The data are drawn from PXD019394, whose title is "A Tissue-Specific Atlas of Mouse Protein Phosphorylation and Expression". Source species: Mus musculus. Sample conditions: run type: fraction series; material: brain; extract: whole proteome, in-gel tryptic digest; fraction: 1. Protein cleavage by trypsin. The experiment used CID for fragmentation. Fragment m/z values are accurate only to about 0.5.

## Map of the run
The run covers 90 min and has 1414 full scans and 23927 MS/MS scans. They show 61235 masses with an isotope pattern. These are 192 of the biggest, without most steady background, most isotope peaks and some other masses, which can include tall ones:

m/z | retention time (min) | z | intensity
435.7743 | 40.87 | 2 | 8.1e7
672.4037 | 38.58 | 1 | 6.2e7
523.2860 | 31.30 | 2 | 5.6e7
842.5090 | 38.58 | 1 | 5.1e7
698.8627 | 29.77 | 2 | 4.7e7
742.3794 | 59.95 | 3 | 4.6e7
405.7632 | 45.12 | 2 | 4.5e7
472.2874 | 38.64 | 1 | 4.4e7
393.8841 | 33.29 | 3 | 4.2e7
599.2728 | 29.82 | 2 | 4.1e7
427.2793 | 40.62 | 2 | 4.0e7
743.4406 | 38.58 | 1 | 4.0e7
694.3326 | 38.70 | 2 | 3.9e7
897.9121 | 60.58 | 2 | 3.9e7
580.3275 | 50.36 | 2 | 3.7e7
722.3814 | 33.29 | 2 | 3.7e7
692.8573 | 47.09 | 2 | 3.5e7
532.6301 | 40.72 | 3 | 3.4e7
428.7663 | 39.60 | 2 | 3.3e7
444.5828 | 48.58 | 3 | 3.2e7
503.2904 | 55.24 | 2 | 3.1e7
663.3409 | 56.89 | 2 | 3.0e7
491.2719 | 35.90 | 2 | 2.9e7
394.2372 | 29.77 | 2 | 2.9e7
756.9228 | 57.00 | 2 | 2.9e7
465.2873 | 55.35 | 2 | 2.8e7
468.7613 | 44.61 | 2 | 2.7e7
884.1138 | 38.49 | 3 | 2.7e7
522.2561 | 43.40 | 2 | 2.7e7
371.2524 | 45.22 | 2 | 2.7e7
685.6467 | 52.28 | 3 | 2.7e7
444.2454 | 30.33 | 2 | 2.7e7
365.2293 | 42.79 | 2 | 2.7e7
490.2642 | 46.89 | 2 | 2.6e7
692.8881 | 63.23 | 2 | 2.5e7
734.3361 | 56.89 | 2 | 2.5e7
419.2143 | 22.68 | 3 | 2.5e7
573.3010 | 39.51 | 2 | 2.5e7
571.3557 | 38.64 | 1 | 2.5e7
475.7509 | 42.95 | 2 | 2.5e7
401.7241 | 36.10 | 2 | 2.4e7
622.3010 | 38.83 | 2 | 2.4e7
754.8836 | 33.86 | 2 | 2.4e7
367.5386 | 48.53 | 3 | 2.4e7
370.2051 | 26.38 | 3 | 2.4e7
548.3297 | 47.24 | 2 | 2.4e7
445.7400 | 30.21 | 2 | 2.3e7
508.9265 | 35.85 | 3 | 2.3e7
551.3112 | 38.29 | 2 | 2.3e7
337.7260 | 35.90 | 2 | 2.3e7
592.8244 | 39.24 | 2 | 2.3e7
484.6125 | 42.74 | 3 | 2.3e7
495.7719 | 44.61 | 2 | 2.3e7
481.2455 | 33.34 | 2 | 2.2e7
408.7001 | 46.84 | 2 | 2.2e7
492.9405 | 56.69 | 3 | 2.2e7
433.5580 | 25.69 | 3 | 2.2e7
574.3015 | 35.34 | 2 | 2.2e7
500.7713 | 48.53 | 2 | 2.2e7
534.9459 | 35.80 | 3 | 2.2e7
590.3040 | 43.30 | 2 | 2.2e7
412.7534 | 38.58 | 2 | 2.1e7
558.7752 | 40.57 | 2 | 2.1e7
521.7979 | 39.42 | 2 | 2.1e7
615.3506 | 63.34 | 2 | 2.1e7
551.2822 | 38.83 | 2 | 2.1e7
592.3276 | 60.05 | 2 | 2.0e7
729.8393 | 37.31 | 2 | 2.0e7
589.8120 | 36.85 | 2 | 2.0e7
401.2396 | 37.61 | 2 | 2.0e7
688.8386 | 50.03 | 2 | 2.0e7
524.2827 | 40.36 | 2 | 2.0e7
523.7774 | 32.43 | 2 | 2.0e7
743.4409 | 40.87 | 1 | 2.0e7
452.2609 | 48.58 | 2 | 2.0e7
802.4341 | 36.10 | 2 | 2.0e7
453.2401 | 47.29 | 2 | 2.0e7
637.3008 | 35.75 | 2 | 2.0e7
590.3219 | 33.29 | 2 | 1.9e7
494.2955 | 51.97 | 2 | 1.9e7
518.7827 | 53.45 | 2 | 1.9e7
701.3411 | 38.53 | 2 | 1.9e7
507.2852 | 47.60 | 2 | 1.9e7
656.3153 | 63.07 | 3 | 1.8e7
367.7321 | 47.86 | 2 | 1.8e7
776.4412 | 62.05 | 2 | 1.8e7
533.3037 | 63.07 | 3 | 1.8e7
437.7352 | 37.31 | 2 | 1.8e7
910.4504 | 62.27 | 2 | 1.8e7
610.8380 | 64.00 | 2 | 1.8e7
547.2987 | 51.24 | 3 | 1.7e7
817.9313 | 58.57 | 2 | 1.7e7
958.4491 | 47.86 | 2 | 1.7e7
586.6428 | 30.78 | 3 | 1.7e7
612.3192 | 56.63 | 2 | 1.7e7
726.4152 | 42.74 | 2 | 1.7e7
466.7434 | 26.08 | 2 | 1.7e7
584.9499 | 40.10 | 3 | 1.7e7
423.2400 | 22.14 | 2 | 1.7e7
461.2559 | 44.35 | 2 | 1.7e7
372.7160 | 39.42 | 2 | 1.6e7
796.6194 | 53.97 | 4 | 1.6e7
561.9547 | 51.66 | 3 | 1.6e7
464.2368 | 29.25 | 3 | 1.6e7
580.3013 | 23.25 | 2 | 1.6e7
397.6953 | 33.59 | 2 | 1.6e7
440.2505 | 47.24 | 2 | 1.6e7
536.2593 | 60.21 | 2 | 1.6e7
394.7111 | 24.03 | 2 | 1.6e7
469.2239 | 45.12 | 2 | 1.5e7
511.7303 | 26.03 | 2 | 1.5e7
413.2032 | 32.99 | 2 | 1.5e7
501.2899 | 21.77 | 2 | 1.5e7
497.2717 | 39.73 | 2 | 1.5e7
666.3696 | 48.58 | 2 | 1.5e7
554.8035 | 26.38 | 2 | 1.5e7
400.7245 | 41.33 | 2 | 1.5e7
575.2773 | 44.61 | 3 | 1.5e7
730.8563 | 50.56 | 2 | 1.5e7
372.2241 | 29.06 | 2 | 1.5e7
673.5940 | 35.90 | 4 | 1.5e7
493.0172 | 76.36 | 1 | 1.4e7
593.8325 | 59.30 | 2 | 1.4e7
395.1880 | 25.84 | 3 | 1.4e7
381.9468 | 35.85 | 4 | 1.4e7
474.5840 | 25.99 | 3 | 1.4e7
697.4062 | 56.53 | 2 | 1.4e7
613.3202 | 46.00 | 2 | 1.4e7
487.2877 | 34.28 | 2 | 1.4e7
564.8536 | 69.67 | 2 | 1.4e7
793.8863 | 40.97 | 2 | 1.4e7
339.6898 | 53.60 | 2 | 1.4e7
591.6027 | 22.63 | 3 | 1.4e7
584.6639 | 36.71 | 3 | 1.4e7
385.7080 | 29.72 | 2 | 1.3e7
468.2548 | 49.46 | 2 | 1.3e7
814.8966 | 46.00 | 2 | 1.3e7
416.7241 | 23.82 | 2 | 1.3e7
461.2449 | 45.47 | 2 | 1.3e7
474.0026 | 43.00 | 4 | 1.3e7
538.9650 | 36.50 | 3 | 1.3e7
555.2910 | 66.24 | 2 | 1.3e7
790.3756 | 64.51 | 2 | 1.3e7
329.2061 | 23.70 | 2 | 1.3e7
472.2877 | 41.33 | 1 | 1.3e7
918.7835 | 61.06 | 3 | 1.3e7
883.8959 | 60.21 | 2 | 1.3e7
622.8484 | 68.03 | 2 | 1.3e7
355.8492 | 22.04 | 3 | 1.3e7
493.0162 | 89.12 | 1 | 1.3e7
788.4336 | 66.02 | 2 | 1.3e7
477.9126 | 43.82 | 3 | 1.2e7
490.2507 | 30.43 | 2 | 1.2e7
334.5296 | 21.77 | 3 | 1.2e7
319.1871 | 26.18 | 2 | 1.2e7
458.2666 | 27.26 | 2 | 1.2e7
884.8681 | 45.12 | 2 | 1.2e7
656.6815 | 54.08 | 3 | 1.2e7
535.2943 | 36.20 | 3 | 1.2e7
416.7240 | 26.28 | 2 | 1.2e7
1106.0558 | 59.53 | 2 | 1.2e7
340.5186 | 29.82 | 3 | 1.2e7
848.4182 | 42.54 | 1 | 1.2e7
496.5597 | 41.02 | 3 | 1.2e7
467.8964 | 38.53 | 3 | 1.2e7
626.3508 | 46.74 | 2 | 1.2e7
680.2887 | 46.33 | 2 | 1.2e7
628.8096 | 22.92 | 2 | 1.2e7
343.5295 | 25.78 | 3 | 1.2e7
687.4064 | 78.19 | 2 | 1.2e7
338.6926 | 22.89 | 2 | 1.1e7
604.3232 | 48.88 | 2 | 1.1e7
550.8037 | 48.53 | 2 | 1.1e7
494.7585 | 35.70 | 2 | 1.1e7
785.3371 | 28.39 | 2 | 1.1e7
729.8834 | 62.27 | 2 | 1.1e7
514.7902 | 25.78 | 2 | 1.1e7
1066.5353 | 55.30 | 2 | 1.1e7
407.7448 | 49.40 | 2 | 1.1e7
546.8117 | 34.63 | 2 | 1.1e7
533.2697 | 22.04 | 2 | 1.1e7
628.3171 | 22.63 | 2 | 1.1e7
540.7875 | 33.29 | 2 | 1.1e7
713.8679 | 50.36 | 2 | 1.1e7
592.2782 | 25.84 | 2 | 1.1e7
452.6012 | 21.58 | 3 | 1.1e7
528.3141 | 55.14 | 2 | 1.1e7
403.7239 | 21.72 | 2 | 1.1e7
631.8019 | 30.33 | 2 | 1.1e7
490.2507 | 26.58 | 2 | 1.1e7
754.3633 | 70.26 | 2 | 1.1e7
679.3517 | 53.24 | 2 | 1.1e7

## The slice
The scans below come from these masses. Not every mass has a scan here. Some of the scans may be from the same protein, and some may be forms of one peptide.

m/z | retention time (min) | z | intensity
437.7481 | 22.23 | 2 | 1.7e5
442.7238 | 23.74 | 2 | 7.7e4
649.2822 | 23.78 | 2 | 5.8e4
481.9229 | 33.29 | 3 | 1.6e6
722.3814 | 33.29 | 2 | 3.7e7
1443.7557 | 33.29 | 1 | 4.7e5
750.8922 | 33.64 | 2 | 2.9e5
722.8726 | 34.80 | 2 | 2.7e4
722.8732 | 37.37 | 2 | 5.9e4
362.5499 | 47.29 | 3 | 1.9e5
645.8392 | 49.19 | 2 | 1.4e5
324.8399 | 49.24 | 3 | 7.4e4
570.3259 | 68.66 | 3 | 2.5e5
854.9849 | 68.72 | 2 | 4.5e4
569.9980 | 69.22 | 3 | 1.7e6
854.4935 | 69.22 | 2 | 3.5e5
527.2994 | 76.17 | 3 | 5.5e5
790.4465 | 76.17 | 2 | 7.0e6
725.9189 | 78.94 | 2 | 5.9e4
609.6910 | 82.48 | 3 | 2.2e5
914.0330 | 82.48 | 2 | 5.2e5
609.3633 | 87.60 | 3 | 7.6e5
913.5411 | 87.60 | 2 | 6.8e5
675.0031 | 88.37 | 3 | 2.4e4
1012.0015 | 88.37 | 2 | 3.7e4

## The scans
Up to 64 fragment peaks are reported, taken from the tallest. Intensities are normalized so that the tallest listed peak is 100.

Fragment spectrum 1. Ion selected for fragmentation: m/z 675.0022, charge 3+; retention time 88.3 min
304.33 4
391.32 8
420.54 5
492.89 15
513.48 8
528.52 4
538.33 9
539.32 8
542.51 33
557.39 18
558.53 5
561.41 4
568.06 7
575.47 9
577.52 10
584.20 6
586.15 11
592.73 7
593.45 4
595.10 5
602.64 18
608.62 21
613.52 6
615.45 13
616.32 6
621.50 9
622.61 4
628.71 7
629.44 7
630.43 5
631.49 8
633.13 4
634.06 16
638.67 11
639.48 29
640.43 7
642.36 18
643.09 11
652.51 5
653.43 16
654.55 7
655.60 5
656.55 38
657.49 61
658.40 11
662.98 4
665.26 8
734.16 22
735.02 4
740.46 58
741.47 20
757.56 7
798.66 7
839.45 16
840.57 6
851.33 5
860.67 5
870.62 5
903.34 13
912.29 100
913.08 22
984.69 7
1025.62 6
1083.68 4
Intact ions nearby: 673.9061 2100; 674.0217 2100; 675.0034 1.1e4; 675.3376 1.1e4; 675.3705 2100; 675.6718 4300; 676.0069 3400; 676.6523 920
Top candidate: TVPAGMTVIQWVSDFSER
Probability correct: 99%
From: Cytoplasmic dynein 1 heavy chain 1 (Dync1h1, Q9JHU4)
Peak annotations: 304.33 -> y2; 391.32 -> y3; 513.48 -> y8(2+); 538.33 -> y4; 557.39 -> b6; 558.53 -> b6 iso1; 577.52 -> y9(2+); 634.06 -> y10(2+); 642.36 -> b12(2+); 653.43 -> y5; 654.55 -> y5 iso1; 734.16 -> y12(2+); 740.46 -> y6; 741.47 -> y6 iso1; 757.56 -> b8; 839.45 -> y7; 840.57 -> y7 iso1; 860.67 -> b16(2+); 870.62 -> b9; 912.29 -> y16(2+); 1025.62 -> y8

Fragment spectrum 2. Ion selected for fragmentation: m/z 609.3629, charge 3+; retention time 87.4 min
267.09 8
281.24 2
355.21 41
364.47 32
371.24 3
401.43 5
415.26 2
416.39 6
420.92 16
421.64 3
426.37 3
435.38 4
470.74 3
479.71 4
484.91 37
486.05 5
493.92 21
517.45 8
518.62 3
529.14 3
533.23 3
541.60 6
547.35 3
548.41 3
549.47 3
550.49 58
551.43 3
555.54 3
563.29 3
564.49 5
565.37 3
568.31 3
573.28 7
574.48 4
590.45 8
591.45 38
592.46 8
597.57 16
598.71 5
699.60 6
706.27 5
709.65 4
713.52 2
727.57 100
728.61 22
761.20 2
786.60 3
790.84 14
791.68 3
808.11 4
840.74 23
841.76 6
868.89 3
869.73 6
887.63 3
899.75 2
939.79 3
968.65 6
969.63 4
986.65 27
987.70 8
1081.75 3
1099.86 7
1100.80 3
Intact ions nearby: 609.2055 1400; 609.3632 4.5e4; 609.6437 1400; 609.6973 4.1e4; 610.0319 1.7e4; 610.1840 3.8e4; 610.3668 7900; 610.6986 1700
Top candidate: LSLSNAISTVLPLTQLR
Probability correct: 99%
From: Cytoplasmic dynein 1 heavy chain 1 (Dync1h1, Q9JHU4)
Peak annotations: 364.47 -> y6(2+); 401.43 -> b4; 416.39 -> y3; 420.92 -> y7(2+); 484.91 -> b10-H2O(2+); 493.92 -> b10(2+); 517.45 -> y4; 518.62 -> y4 iso1; 550.49 -> b11(2+); 564.49 -> y10(2+); 699.60 -> b7; 727.57 -> y6; 728.61 -> y6 iso1; 786.60 -> b8; 840.74 -> y7; 841.76 -> y7 iso1; 887.63 -> b9; 939.79 -> y8; 968.65 -> b10-H2O; 986.65 -> b10; 987.70 -> b10 iso1; 1081.75 -> b11-H2O; 1099.86 -> b11; 1100.80 -> b11 iso1

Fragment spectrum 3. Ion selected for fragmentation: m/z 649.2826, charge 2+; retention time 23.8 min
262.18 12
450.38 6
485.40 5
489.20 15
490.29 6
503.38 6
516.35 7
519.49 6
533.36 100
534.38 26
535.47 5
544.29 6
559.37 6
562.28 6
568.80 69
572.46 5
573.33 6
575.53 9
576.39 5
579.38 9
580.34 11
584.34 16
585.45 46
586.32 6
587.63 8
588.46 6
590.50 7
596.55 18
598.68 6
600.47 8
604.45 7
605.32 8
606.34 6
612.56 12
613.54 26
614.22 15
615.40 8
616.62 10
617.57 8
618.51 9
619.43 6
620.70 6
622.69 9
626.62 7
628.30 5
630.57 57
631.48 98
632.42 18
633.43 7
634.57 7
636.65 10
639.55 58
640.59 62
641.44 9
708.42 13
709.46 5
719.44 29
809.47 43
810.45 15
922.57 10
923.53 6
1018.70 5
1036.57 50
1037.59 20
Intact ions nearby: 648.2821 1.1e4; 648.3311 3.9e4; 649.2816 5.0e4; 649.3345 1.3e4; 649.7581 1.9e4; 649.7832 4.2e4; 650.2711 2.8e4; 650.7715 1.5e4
Top candidate: TC(+57.02)NLTEEESSK
Probability correct: 99%
From: Ubiquitin carboxyl-terminal hydrolase 34 (Usp34, Q6ZQ93)
Peak annotations: 262.18 -> b2; 450.38 -> y4; 489.20 -> b4; 490.29 -> b4 iso1; 572.46 -> b5-H2O; 573.33 -> b5-NH3; 579.38 -> y5; 640.59 -> p-H2O(2+); 708.42 -> y6; 709.46 -> y6 iso1; 719.44 -> b6; 809.47 -> y7; 810.45 -> y7 iso1; 922.57 -> y8; 923.53 -> y8 iso1; 1036.57 -> y9; 1037.59 -> y9 iso1

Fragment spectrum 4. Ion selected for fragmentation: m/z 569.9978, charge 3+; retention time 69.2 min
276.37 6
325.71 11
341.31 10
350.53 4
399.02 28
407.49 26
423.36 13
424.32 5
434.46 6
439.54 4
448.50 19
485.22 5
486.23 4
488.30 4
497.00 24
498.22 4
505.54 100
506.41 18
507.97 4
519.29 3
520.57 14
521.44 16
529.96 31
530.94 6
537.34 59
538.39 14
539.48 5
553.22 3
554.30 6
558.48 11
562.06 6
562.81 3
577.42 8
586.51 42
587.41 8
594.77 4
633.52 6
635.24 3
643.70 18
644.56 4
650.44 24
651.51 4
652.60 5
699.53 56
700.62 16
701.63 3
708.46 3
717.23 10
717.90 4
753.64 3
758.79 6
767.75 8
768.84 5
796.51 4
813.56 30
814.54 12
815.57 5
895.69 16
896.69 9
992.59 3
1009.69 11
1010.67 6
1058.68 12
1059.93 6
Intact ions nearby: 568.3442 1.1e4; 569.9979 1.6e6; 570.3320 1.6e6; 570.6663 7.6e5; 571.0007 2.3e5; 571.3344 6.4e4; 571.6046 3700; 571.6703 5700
Top candidate: KASVVTLPVYLNFTR
Probability correct: 99%
From: Cytoplasmic dynein 1 heavy chain 1 (Dync1h1, Q9JHU4)
Peak annotations: 276.37 -> y2; 325.71 -> y5(2+); 341.31 -> b7-H2O(2+); 350.53 -> b7(2+); 399.02 -> b8(2+); 407.49 -> y6(2+); 423.36 -> y3; 424.32 -> y3 iso1; 448.50 -> b9(2+); 505.54 -> y8(2+); 529.96 -> b10(2+); 537.34 -> y4; 538.39 -> y4 iso1; 558.48 -> a6; 562.06 -> y9(2+); 586.51 -> b6 or b11(2+); 643.70 -> b12(2+); 650.44 -> y5; 651.51 -> y5 iso1; 699.53 -> b7; 700.62 -> b7 iso1; 717.23 -> b13(2+); 767.75 -> b14(2+); 813.56 -> y6; 814.54 -> y6 iso1; 895.69 -> b9; 896.69 -> b9 iso1; 992.59 -> y8-NH3; 1009.69 -> y8; 1010.67 -> y8 iso1; 1058.68 -> b10

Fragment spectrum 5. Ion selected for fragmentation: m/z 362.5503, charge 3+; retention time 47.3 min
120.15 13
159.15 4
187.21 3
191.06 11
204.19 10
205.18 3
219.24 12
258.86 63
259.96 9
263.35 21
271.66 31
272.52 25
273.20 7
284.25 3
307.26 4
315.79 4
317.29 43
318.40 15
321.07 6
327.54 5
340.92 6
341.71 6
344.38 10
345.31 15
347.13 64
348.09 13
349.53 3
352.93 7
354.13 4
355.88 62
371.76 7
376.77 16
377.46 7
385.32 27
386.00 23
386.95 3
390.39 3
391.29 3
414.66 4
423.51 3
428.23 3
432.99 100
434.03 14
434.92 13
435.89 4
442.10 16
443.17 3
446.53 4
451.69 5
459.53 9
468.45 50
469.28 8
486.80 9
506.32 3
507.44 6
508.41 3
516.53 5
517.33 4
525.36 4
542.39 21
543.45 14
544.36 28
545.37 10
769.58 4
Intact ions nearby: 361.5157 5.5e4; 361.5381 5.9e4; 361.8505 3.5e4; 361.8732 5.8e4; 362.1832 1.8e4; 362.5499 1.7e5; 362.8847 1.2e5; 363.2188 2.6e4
Top candidate: NTTARPKLGK
Probability correct: 90%
From: Discoidin, CUB and LCCL domain-containing protein 2 (Dcbld2, Q91ZV3)
Peak annotations: 187.21 -> y2-NH3; 204.19 -> y2; 271.66 -> y5(2+); 317.29 -> y3; 385.32 -> y7(2+) or b7(2+); 432.99 -> b8-H2O(2+); 442.10 -> b8(2+); 542.39 -> y5; 544.36 -> b5; 545.37 -> b5 iso1

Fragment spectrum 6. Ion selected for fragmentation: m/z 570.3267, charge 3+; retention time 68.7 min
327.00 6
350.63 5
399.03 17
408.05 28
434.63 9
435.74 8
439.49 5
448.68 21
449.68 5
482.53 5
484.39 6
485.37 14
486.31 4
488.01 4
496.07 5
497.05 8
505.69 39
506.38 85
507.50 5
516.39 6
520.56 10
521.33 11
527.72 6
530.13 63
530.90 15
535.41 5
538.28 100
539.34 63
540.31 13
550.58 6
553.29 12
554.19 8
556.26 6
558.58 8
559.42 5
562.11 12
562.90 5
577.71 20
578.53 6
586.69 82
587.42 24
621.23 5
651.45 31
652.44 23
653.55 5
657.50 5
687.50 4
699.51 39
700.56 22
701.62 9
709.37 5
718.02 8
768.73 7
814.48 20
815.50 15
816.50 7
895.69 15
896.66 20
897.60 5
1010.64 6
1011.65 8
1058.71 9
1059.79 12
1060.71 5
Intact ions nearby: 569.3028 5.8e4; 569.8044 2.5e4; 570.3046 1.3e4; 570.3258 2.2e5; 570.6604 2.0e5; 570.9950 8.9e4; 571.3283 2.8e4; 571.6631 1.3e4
Compared with scan 4, the neutral mass is about 0.99 Da heavier. Shared peaks include scan 4's b7, b8(2+), b9, b10, b10(2+) and y8(2+).
Top candidate: KASVVTLPVYLN(+0.98)FTR
Probability correct: 95%
From: Cytoplasmic dynein 1 heavy chain 1 (Dync1h1, Q9JHU4)
Peak annotations: 399.03 -> b8(2+); 408.05 -> y6(2+); 485.37 -> b5; 486.31 -> b5 iso1; 497.05 -> y8-H2O(2+); 505.69 -> y8(2+); 530.13 -> b10(2+); 538.28 -> y4; 586.69 -> b11(2+); 651.45 -> y5; 699.51 -> b7; 700.56 -> b7 iso1; 814.48 -> y6; 895.69 -> b9; 1010.64 -> y8; 1058.71 -> b10

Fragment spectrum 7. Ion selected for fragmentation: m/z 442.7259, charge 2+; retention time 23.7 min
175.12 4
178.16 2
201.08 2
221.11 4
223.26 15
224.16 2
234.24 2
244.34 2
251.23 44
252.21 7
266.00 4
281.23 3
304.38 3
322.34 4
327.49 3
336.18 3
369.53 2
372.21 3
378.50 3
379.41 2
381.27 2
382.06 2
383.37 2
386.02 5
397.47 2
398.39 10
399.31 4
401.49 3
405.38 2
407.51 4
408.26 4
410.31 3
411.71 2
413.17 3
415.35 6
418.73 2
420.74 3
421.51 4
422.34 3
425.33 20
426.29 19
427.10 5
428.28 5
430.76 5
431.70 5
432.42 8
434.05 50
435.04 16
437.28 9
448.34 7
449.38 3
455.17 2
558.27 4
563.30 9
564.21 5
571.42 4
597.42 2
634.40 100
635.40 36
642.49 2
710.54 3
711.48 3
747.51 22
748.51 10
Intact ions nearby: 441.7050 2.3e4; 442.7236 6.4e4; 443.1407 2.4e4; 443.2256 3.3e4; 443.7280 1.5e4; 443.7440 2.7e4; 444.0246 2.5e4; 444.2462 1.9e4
Top candidate: HLADC(+57.02)IR
Probability correct: 99%
From: Ubiquitin carboxyl-terminal hydrolase 34 (Usp34, Q6ZQ93)
Peak annotations: 175.12 -> y1; 223.26 -> a2; 251.23 -> b2; 322.34 -> b3; 434.05 -> p-H2O(2+); 437.28 -> b4; 448.34 -> y3; 449.38 -> y3 iso1; 563.30 -> y4; 597.42 -> b5; 634.40 -> y5; 635.40 -> y5 iso1; 747.51 -> y6; 748.51 -> y6 iso1

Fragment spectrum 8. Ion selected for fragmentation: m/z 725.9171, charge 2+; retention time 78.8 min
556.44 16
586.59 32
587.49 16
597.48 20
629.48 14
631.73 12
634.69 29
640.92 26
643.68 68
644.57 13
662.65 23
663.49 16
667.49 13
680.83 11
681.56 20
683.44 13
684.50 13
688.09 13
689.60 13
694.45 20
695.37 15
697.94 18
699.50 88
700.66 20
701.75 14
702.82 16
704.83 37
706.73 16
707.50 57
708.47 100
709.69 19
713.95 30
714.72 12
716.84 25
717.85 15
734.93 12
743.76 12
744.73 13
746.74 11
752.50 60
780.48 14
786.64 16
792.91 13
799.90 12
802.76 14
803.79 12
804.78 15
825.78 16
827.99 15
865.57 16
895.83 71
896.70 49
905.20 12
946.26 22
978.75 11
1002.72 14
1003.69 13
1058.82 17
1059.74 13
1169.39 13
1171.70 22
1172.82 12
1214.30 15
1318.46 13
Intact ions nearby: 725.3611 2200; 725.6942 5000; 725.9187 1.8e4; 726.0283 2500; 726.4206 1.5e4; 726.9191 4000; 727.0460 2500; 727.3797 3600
Against scan 4, this peptide measures about 257.15 Da lighter. The peaks in common include that scan's b7, b9, b10 and b12(2+). Moved by the same mass: scan 4's y6 to 556.44 (y4 here), y8 to 752.50 (y6 here).
Top candidate: KASVVTLPVYLNF
Probability correct: 98%
From: Cytoplasmic dynein 1 heavy chain 1 (Dync1h1, Q9JHU4)
Peak annotations: 556.44 -> y4; 586.59 -> b6 or b11(2+); 643.68 -> b12(2+); 681.56 -> b7-H2O; 699.50 -> b7; 700.66 -> b7 iso1; 752.50 -> y6; 865.57 -> y7; 895.83 -> b9; 896.70 -> b9 iso1; 1058.82 -> b10; 1059.74 -> b10 iso1; 1171.70 -> b11; 1172.82 -> b11 iso1

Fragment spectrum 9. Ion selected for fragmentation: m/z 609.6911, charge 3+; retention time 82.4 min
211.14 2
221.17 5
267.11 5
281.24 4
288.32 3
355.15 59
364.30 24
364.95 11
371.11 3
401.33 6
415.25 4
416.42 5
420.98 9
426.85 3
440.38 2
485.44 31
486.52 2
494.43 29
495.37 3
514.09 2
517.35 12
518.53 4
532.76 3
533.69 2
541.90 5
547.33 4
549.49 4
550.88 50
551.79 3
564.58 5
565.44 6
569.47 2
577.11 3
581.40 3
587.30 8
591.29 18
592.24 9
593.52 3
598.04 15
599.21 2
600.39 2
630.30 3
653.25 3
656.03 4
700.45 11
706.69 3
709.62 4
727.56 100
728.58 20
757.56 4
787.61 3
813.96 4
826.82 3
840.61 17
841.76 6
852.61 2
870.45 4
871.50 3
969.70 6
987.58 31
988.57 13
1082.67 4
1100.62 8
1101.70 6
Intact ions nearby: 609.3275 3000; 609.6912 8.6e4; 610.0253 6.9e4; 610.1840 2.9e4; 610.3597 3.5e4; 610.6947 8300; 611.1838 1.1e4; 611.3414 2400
Compared with scan 2, this peptide measures about 0.98 Da heavier. Recurring here: scan 2's b11(2+), y3, y4, y6, y6(2+), y7, y7(2+) and y10(2+).
Top candidate: LSLSN(+0.98)AISTVLPLTQLR
Probability correct: 95%
From: Cytoplasmic dynein 1 heavy chain 1 (Dync1h1, Q9JHU4)
Peak annotations: 288.32 -> y2; 364.30 -> y6(2+); 401.33 -> b4; 416.42 -> y3; 420.98 -> y7(2+); 485.44 -> b10-H2O(2+); 494.43 -> b10(2+); 517.35 -> y4; 518.53 -> y4 iso1; 550.88 -> b11(2+); 564.58 -> y10(2+); 587.30 -> b6; 656.03 -> b13(2+); 700.45 -> b7; 727.56 -> y6; 728.58 -> y6 iso1; 757.56 -> y14(2+); 787.61 -> b8; 813.96 -> y15(2+); 840.61 -> y7; 841.76 -> y7 iso1; 987.58 -> b10; 988.57 -> b10 iso1; 1082.67 -> b11-H2O; 1100.62 -> b11; 1101.70 -> b11 iso1

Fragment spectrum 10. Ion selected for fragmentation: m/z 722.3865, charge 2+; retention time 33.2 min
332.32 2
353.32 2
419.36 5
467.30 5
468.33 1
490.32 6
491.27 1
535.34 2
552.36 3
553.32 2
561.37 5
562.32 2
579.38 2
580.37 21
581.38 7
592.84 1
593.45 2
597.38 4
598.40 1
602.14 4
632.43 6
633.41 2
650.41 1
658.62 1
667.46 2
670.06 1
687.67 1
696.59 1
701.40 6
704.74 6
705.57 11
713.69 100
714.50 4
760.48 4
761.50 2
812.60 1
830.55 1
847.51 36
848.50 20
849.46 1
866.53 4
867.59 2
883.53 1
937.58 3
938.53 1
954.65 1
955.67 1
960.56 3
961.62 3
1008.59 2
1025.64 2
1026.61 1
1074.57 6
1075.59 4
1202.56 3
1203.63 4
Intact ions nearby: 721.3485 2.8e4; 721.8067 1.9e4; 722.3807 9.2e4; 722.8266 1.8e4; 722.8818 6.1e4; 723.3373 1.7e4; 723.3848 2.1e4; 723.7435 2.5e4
Top candidate: QLQNISQAAASGGAK
Probability correct: 90%
From: Cytoplasmic dynein 1 heavy chain 1 (Dync1h1, Q9JHU4)
Peak annotations: 419.36 -> y5; 467.30 -> b4-NH3; 468.33 -> b4-NH3 iso1; 490.32 -> y6; 491.27 -> y6 iso1; 561.37 -> y7; 562.32 -> y7 iso1; 580.37 -> b5-NH3; 581.38 -> b5-NH3 iso1; 597.38 -> b5; 598.40 -> b5 iso1; 632.43 -> y8; 633.41 -> y8 iso1; 667.46 -> b6-NH3; 713.69 -> p-H2O(2+); 760.48 -> y9; 761.50 -> y9 iso1; 847.51 -> y10; 848.50 -> y10 iso1; 866.53 -> b8-NH3; 867.59 -> b8-NH3 iso1; 883.53 -> b8; 937.58 -> b9-NH3; 938.53 -> b9-NH3 iso1; 960.56 -> y11; 1025.64 -> b10; 1026.61 -> b10 iso1; 1074.57 -> y12; 1075.59 -> y12 iso1; 1202.56 -> y13

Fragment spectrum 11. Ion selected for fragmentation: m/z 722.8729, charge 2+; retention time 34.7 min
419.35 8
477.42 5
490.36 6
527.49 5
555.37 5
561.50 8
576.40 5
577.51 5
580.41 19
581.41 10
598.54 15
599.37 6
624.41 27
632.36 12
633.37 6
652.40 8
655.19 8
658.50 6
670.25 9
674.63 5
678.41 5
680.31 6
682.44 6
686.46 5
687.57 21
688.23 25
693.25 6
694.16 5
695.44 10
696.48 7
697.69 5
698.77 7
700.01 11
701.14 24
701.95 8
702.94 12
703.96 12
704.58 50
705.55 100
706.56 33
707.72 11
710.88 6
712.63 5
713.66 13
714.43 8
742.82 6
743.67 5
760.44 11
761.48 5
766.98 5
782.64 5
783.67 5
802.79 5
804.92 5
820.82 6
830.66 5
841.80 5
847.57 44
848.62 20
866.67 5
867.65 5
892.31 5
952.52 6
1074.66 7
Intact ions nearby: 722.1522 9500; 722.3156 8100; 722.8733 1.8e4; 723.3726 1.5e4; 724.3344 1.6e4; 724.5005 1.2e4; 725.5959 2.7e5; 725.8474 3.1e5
Compared with scan 10, this peptide measures about 0.97 Da heavier. Shared peaks include that scan's y5, y6, y7, y8, y9, y10 and y12.
Top candidate: Q(+0.98)LQNISQAAASGGAK
Probability correct: 55%
Other possibilities: QLQ(+0.98)NISQAAASGGAK (30%); QLQN(+0.98)ISQAAASGGAK (10%)
From: Cytoplasmic dynein 1 heavy chain 1 (Dync1h1, Q9JHU4)
Peak annotations (top candidate): 419.35 -> y5; 490.36 -> y6; 561.50 -> y7; 580.41 -> b5-H2O; 598.54 -> b5; 599.37 -> b5 iso1; 632.36 -> y8; 633.37 -> y8 iso1; 760.44 -> y9; 761.48 -> y9 iso1; 847.57 -> y10; 848.62 -> y10 iso1; 866.67 -> b8-H2O; 1074.66 -> y12

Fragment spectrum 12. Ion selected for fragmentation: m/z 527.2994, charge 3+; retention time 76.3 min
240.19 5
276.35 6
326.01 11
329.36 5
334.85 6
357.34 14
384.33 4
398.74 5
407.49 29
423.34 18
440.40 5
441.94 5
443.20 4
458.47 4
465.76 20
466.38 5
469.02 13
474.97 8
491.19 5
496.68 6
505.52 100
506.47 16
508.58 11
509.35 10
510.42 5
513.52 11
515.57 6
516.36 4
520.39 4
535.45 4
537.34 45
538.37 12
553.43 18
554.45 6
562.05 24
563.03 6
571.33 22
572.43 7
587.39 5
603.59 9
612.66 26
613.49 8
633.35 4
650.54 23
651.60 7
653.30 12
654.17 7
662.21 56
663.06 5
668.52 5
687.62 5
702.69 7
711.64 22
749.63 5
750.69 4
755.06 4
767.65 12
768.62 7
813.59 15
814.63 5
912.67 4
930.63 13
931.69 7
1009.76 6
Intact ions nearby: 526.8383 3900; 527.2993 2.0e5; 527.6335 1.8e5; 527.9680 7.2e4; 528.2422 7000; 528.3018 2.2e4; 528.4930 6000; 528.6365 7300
Relative to scan 4, this peptide measures about 128.10 Da lighter. Recurring here: that scan's y3, y4, y5, y6, y6(2+), y8, y8(2+) and y9(2+). Moved by the same mass, divided by the ion's charge: that scan's b7 to 571.33 (b6 here), b8(2+) to 334.85 (b7(2+) here), b9 to 767.65 (b8 here), b9(2+) to 384.33 (b8(2+) here), b10 to 930.63 (b9 here).
Top candidate: ASVVTLPVYLNFTR
Probability correct: 99%
From: Cytoplasmic dynein 1 heavy chain 1 (Dync1h1, Q9JHU4)
Peak annotations: 240.19 -> b3-H2O; 276.35 -> y2; 326.01 -> y5(2+) or b7-H2O(2+); 334.85 -> b7(2+); 357.34 -> b4; 384.33 -> b8(2+); 407.49 -> y6(2+); 423.34 -> y3; 440.40 -> b5-H2O; 458.47 -> b5; 465.76 -> b9(2+); 505.52 -> y8(2+); 513.52 -> b10-H2O(2+); 520.39 -> y4-NH3; 537.34 -> y4; 538.37 -> y4 iso1; 562.05 -> y9(2+); 571.33 -> b6; 572.43 -> b6 iso1; 603.59 -> y10-H2O(2+); 612.66 -> y10(2+); 650.54 -> y5; 651.60 -> y5 iso1; 653.30 -> b12(2+) or y11-H2O(2+); 662.21 -> y11(2+); 668.52 -> b7; 711.64 -> y12(2+); 755.06 -> y13(2+); 767.65 -> b8; 768.62 -> b8 iso1; 813.59 -> y6; 814.63 -> y6 iso1; 930.63 -> b9; 931.69 -> b9 iso1; 1009.76 -> y8

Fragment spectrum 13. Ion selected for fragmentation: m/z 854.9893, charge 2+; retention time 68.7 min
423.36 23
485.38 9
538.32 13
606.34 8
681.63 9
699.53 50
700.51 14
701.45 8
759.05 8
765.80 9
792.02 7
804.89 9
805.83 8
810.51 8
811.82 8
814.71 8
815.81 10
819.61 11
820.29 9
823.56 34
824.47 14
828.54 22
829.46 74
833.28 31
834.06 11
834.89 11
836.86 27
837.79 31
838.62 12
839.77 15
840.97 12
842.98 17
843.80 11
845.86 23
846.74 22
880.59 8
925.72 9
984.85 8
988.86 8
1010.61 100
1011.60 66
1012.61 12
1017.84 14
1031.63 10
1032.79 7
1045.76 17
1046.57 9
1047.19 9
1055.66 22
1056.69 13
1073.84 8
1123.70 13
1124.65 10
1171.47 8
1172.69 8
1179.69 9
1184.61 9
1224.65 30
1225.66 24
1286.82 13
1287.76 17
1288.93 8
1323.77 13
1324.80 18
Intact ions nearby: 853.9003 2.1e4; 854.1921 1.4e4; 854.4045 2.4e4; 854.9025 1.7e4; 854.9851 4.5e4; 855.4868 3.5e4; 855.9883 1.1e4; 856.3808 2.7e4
Same neutral mass as scan 6, at another charge and at about the same time. Recurring here: that scan's b5, b7, y4 and y8.
Top candidate: KASVVTLPVYLN(+0.98)FTR
Probability correct: 98%
From: Cytoplasmic dynein 1 heavy chain 1 (Dync1h1, Q9JHU4)
Peak annotations: 423.36 -> y3; 485.38 -> b5; 538.32 -> y4; 699.53 -> b7; 700.51 -> b7 iso1; 1010.61 -> y8; 1011.60 -> y8 iso1; 1123.70 -> y9; 1124.65 -> y9 iso1; 1224.65 -> y10; 1225.66 -> y10 iso1; 1286.82 -> b12; 1323.77 -> y11

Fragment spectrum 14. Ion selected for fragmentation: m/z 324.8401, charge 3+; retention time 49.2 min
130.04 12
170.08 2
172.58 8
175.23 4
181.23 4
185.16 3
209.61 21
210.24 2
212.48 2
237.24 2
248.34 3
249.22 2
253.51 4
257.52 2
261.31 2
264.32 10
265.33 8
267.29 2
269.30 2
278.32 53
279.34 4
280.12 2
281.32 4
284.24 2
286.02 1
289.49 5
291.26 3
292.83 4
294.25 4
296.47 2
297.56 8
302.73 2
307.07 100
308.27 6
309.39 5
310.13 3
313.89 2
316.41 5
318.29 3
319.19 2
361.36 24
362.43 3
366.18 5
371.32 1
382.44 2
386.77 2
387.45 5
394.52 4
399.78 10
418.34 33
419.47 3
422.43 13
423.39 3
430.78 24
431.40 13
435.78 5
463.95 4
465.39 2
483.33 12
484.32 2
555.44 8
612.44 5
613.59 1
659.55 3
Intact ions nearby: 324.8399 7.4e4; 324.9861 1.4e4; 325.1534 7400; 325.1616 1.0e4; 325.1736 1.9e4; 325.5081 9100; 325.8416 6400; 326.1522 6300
Top candidate: unknown

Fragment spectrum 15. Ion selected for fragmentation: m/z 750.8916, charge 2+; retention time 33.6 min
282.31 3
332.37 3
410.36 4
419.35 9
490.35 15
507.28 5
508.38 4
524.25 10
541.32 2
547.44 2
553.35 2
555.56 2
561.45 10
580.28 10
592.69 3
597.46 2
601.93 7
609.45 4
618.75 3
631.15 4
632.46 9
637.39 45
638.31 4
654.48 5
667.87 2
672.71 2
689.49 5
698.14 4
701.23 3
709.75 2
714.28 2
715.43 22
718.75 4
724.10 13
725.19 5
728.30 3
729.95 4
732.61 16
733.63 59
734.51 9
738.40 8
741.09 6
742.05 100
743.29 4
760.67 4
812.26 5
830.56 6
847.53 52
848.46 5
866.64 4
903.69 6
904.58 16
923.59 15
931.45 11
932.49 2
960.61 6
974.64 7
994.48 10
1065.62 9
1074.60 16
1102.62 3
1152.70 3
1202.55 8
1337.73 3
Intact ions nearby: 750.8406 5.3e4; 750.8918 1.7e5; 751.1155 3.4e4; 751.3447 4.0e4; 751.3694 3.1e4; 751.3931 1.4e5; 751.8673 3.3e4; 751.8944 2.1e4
Top candidate: (+57.02)-QLQNISQAAASGGAK
Probability correct: 40%
From: Cytoplasmic dynein 1 heavy chain 1 (Dync1h1, Q9JHU4), if the peptide is right
Peak annotations: 282.31 -> b2-NH3; 332.37 -> y4; 410.36 -> b3-NH3; 419.35 -> y5; 490.35 -> y6; 524.25 -> b4-NH3; 541.32 -> b4; 561.45 -> y7; 601.93 -> y13(2+); 632.46 -> y8; 637.39 -> b5-NH3; 638.31 -> b5-NH3 iso1; 654.48 -> b5; 742.05 -> p-H2O(2+); 830.56 -> y10-NH3; 847.53 -> y10; 848.46 -> y10 iso1; 923.59 -> b8-NH3; 960.61 -> y11; 994.48 -> b9-NH3; 1065.62 -> b10-NH3; 1074.60 -> y12; 1152.70 -> b11-NH3; 1202.55 -> y13; 1337.73 -> b14-NH3

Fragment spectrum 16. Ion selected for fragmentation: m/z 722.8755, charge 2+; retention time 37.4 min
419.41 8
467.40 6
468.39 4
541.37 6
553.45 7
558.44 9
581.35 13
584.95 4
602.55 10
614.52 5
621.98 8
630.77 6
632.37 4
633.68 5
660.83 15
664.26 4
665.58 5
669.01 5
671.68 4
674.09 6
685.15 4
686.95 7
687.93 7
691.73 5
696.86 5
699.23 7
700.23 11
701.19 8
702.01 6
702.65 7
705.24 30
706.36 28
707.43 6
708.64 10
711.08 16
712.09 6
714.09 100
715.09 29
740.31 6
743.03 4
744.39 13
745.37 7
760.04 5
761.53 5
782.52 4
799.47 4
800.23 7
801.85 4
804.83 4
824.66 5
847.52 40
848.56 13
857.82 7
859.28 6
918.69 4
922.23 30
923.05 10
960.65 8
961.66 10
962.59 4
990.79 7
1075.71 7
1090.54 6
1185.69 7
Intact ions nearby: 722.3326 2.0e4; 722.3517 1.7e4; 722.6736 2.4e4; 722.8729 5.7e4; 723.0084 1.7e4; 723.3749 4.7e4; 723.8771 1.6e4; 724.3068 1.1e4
Compared with scan 10, the neutral mass is about 0.98 Da heavier. Recurring here: scan 10's y5, y8, y10 and y11.
Top candidate: QLQN(+0.98)ISQAAASGGAK
Probability correct: 80%
Other possibilities: QLQ(+0.98)NISQAAASGGAK (10%); Q(+0.98)LQNISQAAASGGAK (5%)
From: Cytoplasmic dynein 1 heavy chain 1 (Dync1h1, Q9JHU4)
Peak annotations (top candidate): 419.41 -> y5; 467.40 -> b4-H2O; 581.35 -> b5-NH3; 602.55 -> y13(2+); 614.52 -> y8-H2O; 632.37 -> y8; 714.09 -> p-H2O(2+); 847.52 -> y10; 848.56 -> y10 iso1; 960.65 -> y11; 1075.71 -> y12; 1185.69 -> y13-H2O

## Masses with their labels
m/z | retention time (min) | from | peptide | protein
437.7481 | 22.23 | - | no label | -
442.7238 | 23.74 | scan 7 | HLADC(+57.02)IR | Usp34
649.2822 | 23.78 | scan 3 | TC(+57.02)NLTEEESSK | Usp34
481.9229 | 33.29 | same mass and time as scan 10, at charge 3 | QLQNISQAAASGGAK | Dync1h1
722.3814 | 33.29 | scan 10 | QLQNISQAAASGGAK | Dync1h1
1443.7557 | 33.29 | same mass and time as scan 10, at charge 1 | QLQNISQAAASGGAK | Dync1h1
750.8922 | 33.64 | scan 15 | (+57.02)-QLQNISQAAASGGAK (only a guess) | Dync1h1, if the peptide is right
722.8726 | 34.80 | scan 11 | Q(+0.98)LQNISQAAASGGAK (site uncertain) | Dync1h1
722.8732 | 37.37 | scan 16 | QLQN(+0.98)ISQAAASGGAK (site uncertain) | Dync1h1
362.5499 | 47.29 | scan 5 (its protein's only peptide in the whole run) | NTTARPKLGK | Dcbld2 (rests on one peptide)
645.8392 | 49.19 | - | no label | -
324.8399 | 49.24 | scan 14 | no label | -
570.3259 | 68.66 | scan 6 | KASVVTLPVYLN(+0.98)FTR | Dync1h1
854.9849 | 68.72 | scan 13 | KASVVTLPVYLN(+0.98)FTR | Dync1h1
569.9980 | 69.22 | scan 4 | KASVVTLPVYLNFTR | Dync1h1
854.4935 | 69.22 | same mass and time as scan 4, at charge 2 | KASVVTLPVYLNFTR | Dync1h1
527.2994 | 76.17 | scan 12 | ASVVTLPVYLNFTR | Dync1h1
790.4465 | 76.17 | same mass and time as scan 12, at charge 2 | ASVVTLPVYLNFTR | Dync1h1
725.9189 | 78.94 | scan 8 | KASVVTLPVYLNF | Dync1h1
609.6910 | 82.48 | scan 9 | LSLSN(+0.98)AISTVLPLTQLR | Dync1h1
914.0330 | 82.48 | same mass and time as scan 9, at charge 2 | LSLSN(+0.98)AISTVLPLTQLR | Dync1h1
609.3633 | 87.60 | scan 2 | LSLSNAISTVLPLTQLR | Dync1h1
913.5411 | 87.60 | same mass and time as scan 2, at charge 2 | LSLSNAISTVLPLTQLR | Dync1h1
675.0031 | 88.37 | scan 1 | TVPAGMTVIQWVSDFSER | Dync1h1
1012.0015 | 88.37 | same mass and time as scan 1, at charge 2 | TVPAGMTVIQWVSDFSER | Dync1h1

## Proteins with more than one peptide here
- Scans 1, 2, 4, 6, 8, 9, 10, 11, 12, 13 and 16: 6 peptides of Cytoplasmic dynein 1 heavy chain 1 (Dync1h1, Q9JHU4). These scans cover residues 4466-4483, 4486-4500, 4573-4589 and 4599-4613 of its 4644 residues. Scan 15 may belong here too.
- Scans 3 and 7: 2 peptides of Ubiquitin carboxyl-terminal hydrolase 34 (Usp34, Q6ZQ93). These scans cover residues 131-141 and 1801-1807 of its 3582 residues.